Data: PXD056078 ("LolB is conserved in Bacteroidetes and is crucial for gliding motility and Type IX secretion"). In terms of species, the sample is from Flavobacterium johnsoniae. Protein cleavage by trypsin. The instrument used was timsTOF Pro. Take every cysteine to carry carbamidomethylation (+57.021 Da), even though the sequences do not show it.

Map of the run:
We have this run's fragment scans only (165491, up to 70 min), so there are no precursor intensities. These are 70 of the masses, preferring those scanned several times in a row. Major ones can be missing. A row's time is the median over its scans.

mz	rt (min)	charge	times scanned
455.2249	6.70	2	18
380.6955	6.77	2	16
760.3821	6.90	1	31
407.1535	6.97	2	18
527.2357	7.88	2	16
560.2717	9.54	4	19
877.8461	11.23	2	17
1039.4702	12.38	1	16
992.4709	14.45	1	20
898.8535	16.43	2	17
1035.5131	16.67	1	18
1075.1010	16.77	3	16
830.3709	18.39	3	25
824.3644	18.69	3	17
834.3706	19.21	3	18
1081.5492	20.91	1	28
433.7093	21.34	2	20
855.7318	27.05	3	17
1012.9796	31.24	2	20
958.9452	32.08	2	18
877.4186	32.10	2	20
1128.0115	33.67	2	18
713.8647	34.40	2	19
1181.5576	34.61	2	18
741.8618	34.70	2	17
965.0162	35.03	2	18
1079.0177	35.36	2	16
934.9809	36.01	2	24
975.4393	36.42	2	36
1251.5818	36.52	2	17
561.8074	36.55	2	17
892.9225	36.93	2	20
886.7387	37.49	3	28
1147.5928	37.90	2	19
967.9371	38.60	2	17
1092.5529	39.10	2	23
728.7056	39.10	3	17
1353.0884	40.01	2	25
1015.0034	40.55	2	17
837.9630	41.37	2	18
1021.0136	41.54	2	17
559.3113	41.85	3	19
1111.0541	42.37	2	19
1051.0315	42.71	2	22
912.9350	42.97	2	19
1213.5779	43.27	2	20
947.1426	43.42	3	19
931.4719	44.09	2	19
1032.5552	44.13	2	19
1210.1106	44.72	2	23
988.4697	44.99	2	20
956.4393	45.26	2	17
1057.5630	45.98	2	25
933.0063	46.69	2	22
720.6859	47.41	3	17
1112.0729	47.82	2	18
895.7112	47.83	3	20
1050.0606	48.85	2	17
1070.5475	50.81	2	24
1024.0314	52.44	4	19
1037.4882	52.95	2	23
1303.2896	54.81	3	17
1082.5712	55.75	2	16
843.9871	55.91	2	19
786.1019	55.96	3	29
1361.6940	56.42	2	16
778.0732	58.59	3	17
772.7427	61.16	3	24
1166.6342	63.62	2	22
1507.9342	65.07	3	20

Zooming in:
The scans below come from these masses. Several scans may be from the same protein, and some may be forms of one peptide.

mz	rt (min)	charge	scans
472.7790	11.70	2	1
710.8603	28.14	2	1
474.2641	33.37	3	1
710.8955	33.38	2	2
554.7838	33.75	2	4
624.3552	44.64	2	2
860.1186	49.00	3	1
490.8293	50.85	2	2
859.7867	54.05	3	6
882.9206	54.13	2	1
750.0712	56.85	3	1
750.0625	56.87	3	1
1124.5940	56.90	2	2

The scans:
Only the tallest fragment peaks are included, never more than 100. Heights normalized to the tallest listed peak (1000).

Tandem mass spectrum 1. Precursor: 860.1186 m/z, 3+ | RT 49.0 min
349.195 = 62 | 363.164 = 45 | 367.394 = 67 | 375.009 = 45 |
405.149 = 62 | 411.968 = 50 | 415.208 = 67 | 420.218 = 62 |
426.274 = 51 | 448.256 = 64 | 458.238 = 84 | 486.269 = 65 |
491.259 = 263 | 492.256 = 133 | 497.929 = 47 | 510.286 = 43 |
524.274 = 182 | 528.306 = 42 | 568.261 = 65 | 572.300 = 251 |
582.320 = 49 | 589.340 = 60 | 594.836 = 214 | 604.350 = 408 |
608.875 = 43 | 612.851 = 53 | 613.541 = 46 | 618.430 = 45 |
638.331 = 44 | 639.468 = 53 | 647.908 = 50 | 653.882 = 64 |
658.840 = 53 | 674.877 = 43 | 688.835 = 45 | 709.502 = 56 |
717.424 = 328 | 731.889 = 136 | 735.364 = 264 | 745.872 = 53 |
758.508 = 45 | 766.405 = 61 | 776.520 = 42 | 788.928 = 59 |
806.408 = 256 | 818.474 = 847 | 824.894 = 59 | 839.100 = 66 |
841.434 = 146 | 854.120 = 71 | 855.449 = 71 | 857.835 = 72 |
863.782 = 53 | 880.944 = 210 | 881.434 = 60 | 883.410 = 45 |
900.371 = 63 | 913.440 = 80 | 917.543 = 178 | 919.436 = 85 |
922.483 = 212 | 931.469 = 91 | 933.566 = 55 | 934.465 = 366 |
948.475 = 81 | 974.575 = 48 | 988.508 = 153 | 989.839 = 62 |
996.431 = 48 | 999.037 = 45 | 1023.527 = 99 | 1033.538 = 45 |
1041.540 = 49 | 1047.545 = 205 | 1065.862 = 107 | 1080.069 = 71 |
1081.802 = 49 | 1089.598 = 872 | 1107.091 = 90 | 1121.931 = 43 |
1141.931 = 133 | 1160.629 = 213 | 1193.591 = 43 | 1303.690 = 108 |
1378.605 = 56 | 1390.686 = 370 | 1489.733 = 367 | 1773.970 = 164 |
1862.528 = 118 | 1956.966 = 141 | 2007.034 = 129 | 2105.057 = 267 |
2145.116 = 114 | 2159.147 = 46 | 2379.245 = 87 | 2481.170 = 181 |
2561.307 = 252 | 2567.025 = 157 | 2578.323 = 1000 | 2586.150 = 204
First choice: SNKEIYAQLIDDVN[Deamidated]GVTILAASSR, probability 98%
Protein: Large ribosomal subunit protein uL18 (rplR, A0A1J7CP06)
Interpreted peaks: y11 = 1089.598, y8 = 818.474, y6 = 604.350, b12 = 1390.686, b13 = 1489.733, b8 = 934.465, y7 = 717.424, b6 = 735.364, y5 = 491.259, b7 = 806.408, b5 = 572.300, y12^2 = 594.836, b10 = 1160.629, y18^2 = 922.483, b16^2 = 880.944, b9 = 1047.545, b9^2 = 524.274, y9 = 917.543, b18-H2O = 1956.966, y19 = 2007.034, y13 = 1303.690, b17^2 = 931.469, b21-NH3^2 = 1107.091, b20^2 = 1080.069, prec-H2O^3 = 854.120, y4 = 420.218, y15^2 = 766.405, internal AQLI = 426.274, y10 = 974.575, b20 = 2159.147, internal YAQ = 363.164, b11^2 = 638.331, b23-H2O^2 = 1193.591

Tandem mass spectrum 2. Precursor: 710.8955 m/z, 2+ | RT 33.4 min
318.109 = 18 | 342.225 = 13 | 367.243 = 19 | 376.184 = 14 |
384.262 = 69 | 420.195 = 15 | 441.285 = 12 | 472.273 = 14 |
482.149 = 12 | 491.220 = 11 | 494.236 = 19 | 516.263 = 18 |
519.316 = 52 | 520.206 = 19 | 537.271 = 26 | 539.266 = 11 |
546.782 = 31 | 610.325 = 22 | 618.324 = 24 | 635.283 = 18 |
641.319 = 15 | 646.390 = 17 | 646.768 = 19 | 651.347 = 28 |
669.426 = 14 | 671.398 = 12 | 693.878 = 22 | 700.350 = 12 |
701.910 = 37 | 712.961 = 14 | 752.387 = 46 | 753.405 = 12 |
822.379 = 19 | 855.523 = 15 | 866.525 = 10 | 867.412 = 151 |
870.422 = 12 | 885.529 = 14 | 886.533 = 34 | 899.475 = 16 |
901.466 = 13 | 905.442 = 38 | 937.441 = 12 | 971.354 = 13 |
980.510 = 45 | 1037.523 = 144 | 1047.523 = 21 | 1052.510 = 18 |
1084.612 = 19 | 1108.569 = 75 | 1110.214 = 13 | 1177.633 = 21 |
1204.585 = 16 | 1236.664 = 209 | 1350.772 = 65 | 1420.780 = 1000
First choice: ALKAGIDTITFDR, probability 99%
Protein: Large ribosomal subunit protein uL18 (rplR, A0A1J7CP06)
Interpreted peaks: prec = 1420.780, y11 = 1236.664, y7 = 867.412, y9 = 1037.523, y10 = 1108.569, b4 = 384.262, y6 = 752.387, y8 = 980.510, y5 = 651.347, y11-NH3^2 = 610.325, y3-NH3 = 420.195, b8-NH3 = 753.405, b5 = 441.285

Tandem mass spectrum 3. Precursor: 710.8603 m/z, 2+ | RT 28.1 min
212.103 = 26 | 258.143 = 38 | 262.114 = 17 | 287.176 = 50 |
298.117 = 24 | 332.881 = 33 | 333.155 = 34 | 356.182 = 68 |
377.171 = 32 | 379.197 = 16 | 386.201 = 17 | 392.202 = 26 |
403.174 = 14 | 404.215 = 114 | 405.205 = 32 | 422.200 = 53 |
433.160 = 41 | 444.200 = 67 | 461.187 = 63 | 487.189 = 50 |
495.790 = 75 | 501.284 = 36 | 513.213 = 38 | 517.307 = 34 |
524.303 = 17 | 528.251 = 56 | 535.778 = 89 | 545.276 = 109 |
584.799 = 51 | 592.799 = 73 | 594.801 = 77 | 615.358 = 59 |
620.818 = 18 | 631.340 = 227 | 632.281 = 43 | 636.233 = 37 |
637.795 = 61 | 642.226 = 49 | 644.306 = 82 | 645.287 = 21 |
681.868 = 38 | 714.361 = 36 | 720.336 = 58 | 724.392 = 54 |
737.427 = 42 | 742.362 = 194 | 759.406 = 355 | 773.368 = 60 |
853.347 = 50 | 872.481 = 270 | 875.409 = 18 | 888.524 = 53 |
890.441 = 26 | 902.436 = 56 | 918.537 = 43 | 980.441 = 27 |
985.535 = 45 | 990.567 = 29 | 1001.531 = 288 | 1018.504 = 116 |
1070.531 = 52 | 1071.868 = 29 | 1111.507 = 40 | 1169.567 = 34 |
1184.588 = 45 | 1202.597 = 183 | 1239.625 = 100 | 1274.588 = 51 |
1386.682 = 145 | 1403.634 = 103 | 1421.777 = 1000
First choice: AFNSELQNIQEK, probability 99%
Protein: Uncharacterized protein (Fjoh_3030, A5FFH0)
Interpreted peaks: y6 = 759.406, y8 = 1001.531, y7 = 872.481, y5 = 631.340, y6-NH3 = 742.362, y10 = 1202.597, y3 = 404.215, y9-H2O^2 = 535.778, b6-H2O = 644.306, y10-H2O^2 = 592.799, y9-H2O = 1070.531, b11 = 1274.588, y10-H2O = 1184.588, y2-H2O = 258.143, b3 = 333.155, y4 = 517.307, b6-NH3 = 645.287, y3-H2O = 386.201

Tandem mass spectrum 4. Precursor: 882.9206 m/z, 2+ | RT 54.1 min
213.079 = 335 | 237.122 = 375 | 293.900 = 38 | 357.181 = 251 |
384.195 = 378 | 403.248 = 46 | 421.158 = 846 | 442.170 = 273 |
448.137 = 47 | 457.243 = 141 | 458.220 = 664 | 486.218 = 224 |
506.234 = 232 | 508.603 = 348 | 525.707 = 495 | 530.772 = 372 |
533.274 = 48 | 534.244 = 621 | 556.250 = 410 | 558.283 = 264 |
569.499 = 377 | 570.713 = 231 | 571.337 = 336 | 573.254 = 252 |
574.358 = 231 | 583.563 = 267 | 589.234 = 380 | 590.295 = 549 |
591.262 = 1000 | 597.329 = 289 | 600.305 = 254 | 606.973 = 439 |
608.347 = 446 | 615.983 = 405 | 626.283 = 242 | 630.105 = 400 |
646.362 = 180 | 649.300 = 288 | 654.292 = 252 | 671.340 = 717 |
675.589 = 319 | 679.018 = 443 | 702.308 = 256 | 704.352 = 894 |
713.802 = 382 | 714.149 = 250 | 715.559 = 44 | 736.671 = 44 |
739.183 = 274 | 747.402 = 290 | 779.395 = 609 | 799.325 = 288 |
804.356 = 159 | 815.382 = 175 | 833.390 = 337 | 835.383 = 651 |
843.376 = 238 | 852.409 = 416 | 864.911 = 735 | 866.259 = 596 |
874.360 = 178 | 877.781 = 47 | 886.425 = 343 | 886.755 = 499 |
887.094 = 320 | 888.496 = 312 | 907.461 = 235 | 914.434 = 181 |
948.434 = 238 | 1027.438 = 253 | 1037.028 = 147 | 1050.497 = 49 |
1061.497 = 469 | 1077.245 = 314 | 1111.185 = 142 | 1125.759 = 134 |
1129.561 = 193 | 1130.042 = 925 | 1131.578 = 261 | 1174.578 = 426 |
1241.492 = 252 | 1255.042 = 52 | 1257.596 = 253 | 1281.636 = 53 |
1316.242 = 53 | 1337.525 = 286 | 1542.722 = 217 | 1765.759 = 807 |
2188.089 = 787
First choice: EIAFEESAAIITDNNK, probability 90%
Protein: Uncharacterized protein (Fjoh_3030, A5FFH0)
Interpreted peaks: y5 = 591.262, y6 = 704.352, b10 = 1061.497, b11 = 1174.578, y8 = 888.496, b12-H2O = 1257.596, y5-H2O = 573.254, y3-H2O = 357.181, b9 = 948.434

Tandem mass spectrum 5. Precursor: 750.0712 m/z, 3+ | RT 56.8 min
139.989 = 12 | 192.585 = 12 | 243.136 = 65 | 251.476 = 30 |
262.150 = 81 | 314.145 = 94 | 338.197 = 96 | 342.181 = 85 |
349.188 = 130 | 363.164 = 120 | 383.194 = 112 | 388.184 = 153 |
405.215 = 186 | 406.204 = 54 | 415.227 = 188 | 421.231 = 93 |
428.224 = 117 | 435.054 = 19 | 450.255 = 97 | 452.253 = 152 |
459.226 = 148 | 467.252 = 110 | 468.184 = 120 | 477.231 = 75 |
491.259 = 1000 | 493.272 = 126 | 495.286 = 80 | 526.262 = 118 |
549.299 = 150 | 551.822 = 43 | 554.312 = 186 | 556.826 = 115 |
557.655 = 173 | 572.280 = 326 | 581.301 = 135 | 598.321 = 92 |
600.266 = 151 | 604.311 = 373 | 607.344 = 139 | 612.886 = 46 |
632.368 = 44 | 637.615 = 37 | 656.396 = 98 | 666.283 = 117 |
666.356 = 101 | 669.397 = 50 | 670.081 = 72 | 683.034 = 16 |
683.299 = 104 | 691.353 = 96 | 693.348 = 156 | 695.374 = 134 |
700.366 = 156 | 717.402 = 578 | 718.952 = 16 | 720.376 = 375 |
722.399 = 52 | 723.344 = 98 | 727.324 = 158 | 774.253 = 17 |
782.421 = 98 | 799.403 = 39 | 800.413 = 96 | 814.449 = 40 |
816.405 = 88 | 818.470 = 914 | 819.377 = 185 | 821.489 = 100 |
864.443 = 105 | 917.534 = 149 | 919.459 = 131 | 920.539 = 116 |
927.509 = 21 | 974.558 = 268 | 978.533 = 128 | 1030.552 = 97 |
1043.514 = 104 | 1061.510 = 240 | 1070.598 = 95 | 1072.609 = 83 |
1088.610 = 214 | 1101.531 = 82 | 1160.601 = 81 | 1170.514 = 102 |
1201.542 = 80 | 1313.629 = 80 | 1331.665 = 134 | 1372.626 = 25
Compared with scan 1, this peptide measures about 330.14 Da lighter. Recurring here: scan 1's y5, y8, y9 and y10.
First choice: EIYAQLIDDVNGVTILAASSR, probability 99%
Protein: Large ribosomal subunit protein uL18 (rplR, A0A1J7CP06)
Interpreted peaks: y5 = 491.259, y8 = 818.470, y10 = 974.558, b9 = 1061.510, y11 = 1088.610, b6-H2O = 700.366, b3-H2O = 388.184, y9 = 917.534, b4-H2O = 459.226, b12 = 1331.665, y3 = 349.188, b9-H2O = 1043.514, y11-H2O = 1070.598, y2 = 262.150, b10 = 1160.601, b12-H2O = 1313.629, b4 = 477.231, b2 = 243.136, b3 = 406.204, b7-NH3 = 814.449

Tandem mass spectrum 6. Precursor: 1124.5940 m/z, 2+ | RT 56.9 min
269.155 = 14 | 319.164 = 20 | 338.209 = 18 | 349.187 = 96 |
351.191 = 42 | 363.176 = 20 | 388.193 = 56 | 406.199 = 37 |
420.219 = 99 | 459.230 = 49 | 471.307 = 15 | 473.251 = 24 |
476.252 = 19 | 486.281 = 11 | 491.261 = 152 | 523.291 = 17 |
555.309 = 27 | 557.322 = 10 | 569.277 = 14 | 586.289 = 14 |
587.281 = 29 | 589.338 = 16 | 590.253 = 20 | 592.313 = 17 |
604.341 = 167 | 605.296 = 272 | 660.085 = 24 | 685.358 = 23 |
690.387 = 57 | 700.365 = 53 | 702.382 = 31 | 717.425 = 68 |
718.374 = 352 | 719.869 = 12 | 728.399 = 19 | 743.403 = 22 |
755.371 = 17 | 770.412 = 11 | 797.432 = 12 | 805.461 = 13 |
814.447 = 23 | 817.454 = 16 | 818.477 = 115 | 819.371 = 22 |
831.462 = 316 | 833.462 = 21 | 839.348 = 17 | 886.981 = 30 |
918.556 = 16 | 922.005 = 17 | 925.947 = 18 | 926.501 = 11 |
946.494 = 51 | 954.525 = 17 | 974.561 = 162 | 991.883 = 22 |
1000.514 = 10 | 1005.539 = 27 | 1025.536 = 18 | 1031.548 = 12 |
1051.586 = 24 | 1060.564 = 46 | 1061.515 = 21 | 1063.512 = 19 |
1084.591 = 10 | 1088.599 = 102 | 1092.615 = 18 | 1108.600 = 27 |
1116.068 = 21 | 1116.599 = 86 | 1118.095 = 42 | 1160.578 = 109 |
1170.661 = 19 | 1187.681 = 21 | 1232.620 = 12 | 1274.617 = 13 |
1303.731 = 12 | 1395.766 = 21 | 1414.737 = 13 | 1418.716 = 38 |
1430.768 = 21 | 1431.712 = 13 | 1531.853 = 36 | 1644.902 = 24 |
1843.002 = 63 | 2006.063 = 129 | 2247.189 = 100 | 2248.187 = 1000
The same neutral mass as scan 5, in a different charge state and at about the same time. The peaks in common include scan 5's b3, b9, b10, y3, y5, y8, y10 and y11.
First choice: EIYAQLIDDVNGVTILAASSR, probability 99%
Protein: Large ribosomal subunit protein uL18 (rplR, A0A1J7CP06)
Interpreted peaks: prec = 2248.187, b6 = 718.374, b7 = 831.462, b5 = 605.296, y6 = 604.341, y10 = 974.561, y5 = 491.261, y19 = 2006.063, y8 = 818.477, b10 = 1160.578, y11 = 1088.599, y4 = 420.219, y3 = 349.187, y7 = 717.425, y18 = 1843.002, a6 = 690.387, b3-H2O = 388.193, b6-H2O = 700.365, b8 = 946.494, b4-H2O = 459.230, b3 = 406.199, b5-H2O = 587.281, y5-H2O = 473.251, b7-NH3 = 814.447, y12 = 1187.681, prec-NH3^2 = 1116.068, b9 = 1061.515, y12-NH3 = 1170.661, internal IYAQ = 476.252, y18^2 = 922.005, b11 = 1274.617

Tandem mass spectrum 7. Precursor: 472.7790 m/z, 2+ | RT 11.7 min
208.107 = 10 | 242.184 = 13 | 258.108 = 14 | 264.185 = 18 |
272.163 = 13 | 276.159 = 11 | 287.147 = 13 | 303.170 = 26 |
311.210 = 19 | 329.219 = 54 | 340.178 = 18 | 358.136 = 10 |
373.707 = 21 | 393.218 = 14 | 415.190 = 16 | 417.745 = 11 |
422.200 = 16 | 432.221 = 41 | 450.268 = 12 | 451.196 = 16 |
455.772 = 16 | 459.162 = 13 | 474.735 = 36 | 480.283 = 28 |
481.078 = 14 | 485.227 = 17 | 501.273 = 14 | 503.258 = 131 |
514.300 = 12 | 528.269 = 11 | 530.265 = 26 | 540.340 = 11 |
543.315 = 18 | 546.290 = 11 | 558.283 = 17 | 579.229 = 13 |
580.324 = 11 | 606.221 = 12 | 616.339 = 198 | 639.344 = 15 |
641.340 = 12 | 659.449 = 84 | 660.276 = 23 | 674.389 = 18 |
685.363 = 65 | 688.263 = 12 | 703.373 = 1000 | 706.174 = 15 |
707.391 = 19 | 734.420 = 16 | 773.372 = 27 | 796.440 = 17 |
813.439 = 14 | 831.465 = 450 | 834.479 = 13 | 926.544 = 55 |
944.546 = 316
First choice: IKSLAEGAR, probability 99%
Protein: Large ribosomal subunit protein uL18 (rplR, A0A1J7CP06)
Interpreted peaks: y7 = 703.373, y8 = 831.465, prec = 944.546, y6 = 616.339, y5 = 503.258, y7-H2O = 685.363, b3 = 329.219, y4 = 432.221, b3-H2O = 311.210, y4-NH3 = 415.190, internal AEG = 258.108, b2 = 242.184

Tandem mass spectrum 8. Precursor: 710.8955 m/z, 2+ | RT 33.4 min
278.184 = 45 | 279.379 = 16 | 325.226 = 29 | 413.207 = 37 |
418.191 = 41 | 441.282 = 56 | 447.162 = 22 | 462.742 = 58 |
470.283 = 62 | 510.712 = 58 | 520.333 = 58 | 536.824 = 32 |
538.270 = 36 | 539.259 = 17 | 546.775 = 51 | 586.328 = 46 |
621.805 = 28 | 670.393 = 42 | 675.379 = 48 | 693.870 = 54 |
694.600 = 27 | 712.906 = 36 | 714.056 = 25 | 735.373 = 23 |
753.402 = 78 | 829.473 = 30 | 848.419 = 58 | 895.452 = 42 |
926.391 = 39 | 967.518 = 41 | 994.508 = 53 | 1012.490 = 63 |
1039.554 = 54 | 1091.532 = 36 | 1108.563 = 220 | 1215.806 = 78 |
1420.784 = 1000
First choice: ALKAGIDTITFDR, probability 90%
Protein: Large ribosomal subunit protein uL18 (rplR, A0A1J7CP06)
Interpreted peaks: prec = 1420.784, y10 = 1108.563, b8-NH3 = 753.402, b5 = 441.282, y12^2 = 675.379, y4 = 538.270, y10-NH3 = 1091.532, y6-NH3 = 735.373

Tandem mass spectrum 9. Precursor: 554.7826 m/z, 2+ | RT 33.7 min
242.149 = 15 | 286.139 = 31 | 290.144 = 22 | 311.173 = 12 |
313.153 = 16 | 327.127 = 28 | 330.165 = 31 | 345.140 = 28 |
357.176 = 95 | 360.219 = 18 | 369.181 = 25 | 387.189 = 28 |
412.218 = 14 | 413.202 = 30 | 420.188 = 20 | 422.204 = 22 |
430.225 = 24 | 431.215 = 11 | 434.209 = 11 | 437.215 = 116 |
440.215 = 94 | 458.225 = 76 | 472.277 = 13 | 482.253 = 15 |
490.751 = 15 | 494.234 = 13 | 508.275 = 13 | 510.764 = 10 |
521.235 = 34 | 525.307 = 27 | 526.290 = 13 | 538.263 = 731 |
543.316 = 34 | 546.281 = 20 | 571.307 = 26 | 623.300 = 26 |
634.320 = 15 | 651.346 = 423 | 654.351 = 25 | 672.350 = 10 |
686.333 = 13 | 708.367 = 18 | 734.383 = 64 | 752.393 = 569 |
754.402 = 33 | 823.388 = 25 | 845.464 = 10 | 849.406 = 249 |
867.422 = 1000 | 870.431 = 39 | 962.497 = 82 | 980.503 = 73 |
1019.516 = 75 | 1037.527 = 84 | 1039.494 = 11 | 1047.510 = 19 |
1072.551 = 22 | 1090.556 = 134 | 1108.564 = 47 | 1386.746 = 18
Compared with scan 2, this peptide measures about 312.23 Da lighter. Recurring here: that scan's y5, y6, y7, y8 and y9.
First choice: AGIDTITFDR, probability 99%
Protein: Large ribosomal subunit protein uL18 (rplR, A0A1J7CP06)
Interpreted peaks: y7 = 867.422, y4 = 538.263, y6 = 752.393, y5 = 651.346, y7-H2O = 849.406, y3 = 437.215, b4 = 357.176, b5-H2O = 440.215, y9 = 1037.527, y8-H2O = 962.497, b5 = 458.225, y9-H2O = 1019.516, y8 = 980.503, y6-H2O = 734.383, prec = 1108.564, y4-NH3 = 521.235, a6 = 543.316, internal GID = 286.139, internal IDT = 330.165, internal GIDT = 387.189, b6 = 571.307, b7-H2O = 654.351, y2 = 290.144, y3-NH3 = 420.188, prec-NH3^2 = 546.281, y8^2 = 490.751, b3 = 242.149, y5-NH3 = 634.320, internal DTIT = 431.215, y7^2 = 434.209, b7 = 672.350

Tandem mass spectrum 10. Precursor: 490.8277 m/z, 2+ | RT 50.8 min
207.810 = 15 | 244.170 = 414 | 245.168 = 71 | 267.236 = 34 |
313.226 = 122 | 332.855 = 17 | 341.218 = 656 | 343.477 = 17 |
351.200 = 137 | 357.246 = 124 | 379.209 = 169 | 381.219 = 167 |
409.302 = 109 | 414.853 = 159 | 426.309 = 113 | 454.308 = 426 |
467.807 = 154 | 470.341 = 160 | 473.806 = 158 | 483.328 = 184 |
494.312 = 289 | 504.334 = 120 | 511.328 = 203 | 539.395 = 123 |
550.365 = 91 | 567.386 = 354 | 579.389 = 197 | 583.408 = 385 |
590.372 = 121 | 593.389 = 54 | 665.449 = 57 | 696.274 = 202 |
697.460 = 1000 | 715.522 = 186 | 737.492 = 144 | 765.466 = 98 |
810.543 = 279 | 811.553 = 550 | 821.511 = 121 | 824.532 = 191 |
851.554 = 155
First choice: GIINLLIPK, probability 99%
Protein: Uncharacterized protein (Fjoh_3030, A5FFH0)
Interpreted peaks: y6 = 697.460, internal IIN = 341.218, y2 = 244.170, y5 = 583.408, y7 = 810.543, b5 = 511.328, a5 = 483.328, b4-NH3 = 381.219, y4 = 470.341, b7 = 737.492, y3 = 357.246

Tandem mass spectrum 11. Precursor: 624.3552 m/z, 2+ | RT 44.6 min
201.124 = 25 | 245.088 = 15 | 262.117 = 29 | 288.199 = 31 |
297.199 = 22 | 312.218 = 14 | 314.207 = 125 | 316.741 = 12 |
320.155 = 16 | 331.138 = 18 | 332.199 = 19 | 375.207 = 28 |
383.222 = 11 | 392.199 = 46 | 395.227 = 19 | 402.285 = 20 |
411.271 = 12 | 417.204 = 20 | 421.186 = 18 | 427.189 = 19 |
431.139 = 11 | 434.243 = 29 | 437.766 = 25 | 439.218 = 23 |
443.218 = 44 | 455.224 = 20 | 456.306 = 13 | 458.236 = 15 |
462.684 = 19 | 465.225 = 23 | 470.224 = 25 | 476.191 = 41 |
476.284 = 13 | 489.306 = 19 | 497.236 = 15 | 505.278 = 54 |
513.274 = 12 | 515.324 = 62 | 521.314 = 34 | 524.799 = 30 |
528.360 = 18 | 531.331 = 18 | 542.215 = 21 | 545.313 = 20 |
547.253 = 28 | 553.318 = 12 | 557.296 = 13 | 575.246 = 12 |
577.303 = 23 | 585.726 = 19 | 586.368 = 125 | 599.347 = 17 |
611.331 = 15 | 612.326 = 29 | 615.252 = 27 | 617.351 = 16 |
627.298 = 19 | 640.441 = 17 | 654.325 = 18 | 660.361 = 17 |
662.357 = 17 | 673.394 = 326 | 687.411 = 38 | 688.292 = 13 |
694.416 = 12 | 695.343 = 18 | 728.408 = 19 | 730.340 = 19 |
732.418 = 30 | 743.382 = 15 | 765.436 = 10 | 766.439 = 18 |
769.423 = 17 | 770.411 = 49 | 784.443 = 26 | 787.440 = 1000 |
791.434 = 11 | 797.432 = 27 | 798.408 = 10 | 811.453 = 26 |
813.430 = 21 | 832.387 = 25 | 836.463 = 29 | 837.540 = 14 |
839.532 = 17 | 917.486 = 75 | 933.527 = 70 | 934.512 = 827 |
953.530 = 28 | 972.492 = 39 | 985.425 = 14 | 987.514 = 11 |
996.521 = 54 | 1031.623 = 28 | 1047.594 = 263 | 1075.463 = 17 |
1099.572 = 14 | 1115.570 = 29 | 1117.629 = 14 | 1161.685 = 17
First choice: SLLFNSANLIR, probability 99%
Protein: Uncharacterized protein (Fjoh_3030, A5FFH0)
Interpreted peaks: y7 = 787.440, y8 = 934.512, y6 = 673.394, y9 = 1047.594, y5 = 586.368, b3 = 314.207, y8-NH3 = 917.486, y4 = 515.324, y7-NH3 = 770.411, y2 = 288.199, internal FN = 262.117, b2 = 201.124, b6 = 662.357, y7-H2O = 769.423

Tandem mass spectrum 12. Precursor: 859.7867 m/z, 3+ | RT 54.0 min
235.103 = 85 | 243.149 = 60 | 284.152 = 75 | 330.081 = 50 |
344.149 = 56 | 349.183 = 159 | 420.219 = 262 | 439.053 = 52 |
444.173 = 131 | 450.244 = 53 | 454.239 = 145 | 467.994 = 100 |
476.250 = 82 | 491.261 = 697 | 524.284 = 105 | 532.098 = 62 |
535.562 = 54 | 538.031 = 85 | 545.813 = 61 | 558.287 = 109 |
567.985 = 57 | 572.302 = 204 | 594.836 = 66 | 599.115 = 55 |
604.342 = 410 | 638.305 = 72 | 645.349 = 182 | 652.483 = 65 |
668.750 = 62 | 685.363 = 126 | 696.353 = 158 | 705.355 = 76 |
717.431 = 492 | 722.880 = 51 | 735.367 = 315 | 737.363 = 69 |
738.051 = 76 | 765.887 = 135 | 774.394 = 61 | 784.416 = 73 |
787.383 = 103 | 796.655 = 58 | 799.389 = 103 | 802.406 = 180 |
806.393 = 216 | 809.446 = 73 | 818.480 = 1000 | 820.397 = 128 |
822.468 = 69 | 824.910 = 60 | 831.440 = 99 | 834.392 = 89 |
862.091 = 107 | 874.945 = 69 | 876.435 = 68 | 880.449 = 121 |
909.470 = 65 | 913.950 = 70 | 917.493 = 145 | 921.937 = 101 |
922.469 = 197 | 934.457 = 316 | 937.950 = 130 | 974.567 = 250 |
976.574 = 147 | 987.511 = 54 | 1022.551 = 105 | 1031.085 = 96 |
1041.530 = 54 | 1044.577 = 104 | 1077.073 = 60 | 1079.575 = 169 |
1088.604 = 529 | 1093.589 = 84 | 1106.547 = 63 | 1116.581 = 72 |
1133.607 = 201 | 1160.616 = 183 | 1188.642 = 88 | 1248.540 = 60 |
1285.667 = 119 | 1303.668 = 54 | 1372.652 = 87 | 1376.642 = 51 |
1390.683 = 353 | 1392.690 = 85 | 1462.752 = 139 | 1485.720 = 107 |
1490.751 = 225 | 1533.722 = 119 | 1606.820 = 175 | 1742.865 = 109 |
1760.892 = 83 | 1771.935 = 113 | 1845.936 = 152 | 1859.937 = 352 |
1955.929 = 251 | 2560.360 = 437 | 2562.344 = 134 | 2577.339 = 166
Compared with scan 1, the neutral mass is about 1.00 Da lighter. The peaks in common include scan 1's b10, b12, y4, y5, y6, y7, y8 and y10. Shifted by that mass, divided by the ion's charge: that scan's b16^2 to 880.449, b20^2 to 1079.575, y11 to 1088.604.
First choice: SNKEIYAQLIDDVNGVTILAASSR, probability 99%
Protein: Large ribosomal subunit protein uL18 (rplR, A0A1J7CP06)
Interpreted peaks: y8 = 818.480, y5 = 491.261, y11 = 1088.604, y7 = 717.431, y6 = 604.342, b12 = 1390.683, b8 = 934.457, b6 = 735.367, y4 = 420.219, y10 = 974.567, b7 = 806.393, b5 = 572.302, b17-NH3^2 = 922.469, b10 = 1160.616, b14^2 = 802.406, b20^2 = 1079.575, prec = 2577.339, y3 = 349.183, internal DDVN = 444.173, b16^2 = 880.449, y13-NH3 = 1285.667, y17 = 1771.935, b16-NH3 = 1742.865, b9^2 = 524.284, y22^2 = 1188.642, b12-H2O = 1372.652, internal IYAQ = 476.250, y16^2 = 822.468, b18^2 = 987.511

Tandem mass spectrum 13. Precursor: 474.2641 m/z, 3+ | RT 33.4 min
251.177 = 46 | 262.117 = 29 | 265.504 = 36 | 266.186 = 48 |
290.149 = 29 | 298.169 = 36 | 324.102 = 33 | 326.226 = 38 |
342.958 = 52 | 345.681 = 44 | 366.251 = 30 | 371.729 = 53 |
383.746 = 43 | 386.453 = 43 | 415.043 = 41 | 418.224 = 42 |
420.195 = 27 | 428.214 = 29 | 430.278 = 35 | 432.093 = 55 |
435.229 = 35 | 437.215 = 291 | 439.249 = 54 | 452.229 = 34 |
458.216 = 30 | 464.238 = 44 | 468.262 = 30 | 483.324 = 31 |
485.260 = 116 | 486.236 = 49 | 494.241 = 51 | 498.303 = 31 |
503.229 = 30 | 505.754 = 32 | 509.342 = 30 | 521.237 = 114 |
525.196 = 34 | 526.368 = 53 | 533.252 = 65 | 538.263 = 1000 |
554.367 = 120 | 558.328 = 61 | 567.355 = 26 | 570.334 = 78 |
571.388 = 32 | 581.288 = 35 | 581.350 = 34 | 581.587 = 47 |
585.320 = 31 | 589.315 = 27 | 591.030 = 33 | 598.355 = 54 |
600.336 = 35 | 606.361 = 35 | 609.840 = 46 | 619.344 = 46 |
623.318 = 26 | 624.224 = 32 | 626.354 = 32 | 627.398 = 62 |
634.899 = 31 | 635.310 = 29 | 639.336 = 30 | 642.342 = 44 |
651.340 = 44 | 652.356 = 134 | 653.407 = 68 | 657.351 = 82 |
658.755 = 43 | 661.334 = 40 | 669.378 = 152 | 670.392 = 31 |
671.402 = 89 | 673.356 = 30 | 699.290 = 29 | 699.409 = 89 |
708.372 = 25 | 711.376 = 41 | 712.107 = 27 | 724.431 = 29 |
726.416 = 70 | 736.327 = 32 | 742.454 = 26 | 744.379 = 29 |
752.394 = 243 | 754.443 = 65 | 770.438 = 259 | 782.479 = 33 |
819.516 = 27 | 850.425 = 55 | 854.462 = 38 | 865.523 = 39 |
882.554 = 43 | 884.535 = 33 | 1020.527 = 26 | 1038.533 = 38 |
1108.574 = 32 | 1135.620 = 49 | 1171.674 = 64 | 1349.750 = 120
Same neutral mass as scan 2, at another charge and at about the same time. Recurring here: that scan's y5, y6 and y10.
First choice: ALKAGIDTITFDR, probability 99%
Protein: Large ribosomal subunit protein uL18 (rplR, A0A1J7CP06)
Interpreted peaks: y4 = 538.263, y3 = 437.215, b8 = 770.438, y6 = 752.394, b7-NH3 = 652.356, b6 = 554.367, y12 = 1349.750, y4-NH3 = 521.237, a6 = 526.368, y5 = 651.340, b9-H2O = 865.523, y10 = 1108.574, b4-H2O = 366.251, prec-H2O^3 = 468.262, y2 = 290.149, y3-NH3 = 420.195

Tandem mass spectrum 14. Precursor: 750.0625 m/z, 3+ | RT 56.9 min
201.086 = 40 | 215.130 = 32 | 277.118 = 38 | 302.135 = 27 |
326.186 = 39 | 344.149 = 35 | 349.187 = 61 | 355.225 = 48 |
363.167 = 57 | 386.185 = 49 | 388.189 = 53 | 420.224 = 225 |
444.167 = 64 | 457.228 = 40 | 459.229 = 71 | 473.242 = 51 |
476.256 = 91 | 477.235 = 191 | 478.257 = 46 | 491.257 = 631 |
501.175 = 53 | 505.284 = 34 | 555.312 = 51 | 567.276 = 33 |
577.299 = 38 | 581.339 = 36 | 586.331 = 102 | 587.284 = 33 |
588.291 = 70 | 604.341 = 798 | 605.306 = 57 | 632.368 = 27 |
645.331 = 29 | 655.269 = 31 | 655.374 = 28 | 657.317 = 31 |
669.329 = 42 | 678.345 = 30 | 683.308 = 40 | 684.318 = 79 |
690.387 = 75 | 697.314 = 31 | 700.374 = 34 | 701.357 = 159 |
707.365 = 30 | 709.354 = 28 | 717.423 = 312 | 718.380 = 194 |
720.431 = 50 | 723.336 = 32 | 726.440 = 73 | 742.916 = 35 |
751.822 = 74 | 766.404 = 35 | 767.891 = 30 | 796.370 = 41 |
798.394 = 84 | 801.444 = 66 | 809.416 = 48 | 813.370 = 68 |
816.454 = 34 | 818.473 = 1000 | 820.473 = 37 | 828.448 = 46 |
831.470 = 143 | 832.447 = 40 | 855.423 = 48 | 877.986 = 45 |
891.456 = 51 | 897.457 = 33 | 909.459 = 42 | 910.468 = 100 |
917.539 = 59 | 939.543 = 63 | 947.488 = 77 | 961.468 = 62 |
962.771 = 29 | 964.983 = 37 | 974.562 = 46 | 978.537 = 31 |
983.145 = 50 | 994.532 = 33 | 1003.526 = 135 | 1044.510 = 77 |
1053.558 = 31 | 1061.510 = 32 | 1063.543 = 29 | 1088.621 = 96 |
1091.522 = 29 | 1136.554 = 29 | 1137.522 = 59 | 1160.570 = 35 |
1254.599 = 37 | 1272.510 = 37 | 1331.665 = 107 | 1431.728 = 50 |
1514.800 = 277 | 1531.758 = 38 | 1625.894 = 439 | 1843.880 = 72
The same neutral mass as scan 6, in a different charge state and at about the same time. Shared peaks include scan 6's y3, y4, y5, y6, y7, y8, y10 and y11.
First choice: EIYAQLIDDVNGVTILAASSR, probability 99%
Protein: Large ribosomal subunit protein uL18 (rplR, A0A1J7CP06)
Interpreted peaks: y8 = 818.473, y6 = 604.341, y5 = 491.257, y16-H2O = 1625.894, y7 = 717.423, y4 = 420.224, b6 = 718.380, b4 = 477.235, b6-NH3 = 701.357, b7 = 831.470, y19^2 = 1003.526, b12 = 1331.665, y6-H2O = 586.331, y11 = 1088.621, b4-H2O = 459.229, y8-NH3 = 801.444, y3 = 349.187, y9 = 917.539, internal YAQ = 363.167, b3-H2O = 388.189, y5-H2O = 473.242, y10 = 974.562, internal LIDD = 457.228, b14 = 1531.758, b10 = 1160.570, b6-H2O = 700.374, b5-H2O = 587.284, y19-H2O^2 = 994.532, b9 = 1061.510, y14^2 = 709.354

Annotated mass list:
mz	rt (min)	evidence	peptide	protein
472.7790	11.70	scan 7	IKSLAEGAR	rplR
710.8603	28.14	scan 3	AFNSELQNIQEK	Uncharacterized protein (A5FFH0)
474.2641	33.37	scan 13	ALKAGIDTITFDR	rplR
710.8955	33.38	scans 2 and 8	ALKAGIDTITFDR	rplR
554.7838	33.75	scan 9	AGIDTITFDR	rplR
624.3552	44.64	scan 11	SLLFNSANLIR	Uncharacterized protein (A5FFH0)
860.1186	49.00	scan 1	SNKEIYAQLIDDVN[Deamidated]GVTILAASSR	rplR
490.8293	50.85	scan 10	GIINLLIPK	Uncharacterized protein (A5FFH0)
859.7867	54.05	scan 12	SNKEIYAQLIDDVNGVTILAASSR	rplR
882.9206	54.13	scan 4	EIAFEESAAIITDNNK	Uncharacterized protein (A5FFH0)
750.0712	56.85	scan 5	EIYAQLIDDVNGVTILAASSR	rplR
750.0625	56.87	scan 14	EIYAQLIDDVNGVTILAASSR	rplR
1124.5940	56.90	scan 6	EIYAQLIDDVNGVTILAASSR	rplR

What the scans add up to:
- Scans 1, 2, 5, 6, 7, 8, 9, 12, 13 and 14: 5 peptides of Large ribosomal subunit protein uL18 (rplR, A0A1J7CP06). These scans cover residues 34-57, 81-93 and 102-110 of its 116 residues.
- Scans 3, 4, 10 and 11: 4 peptides of Uncharacterized protein (Fjoh_3030, A5FFH0). These scans cover residues 86-96, 151-166, 190-198 and 221-232 of its 327 residues.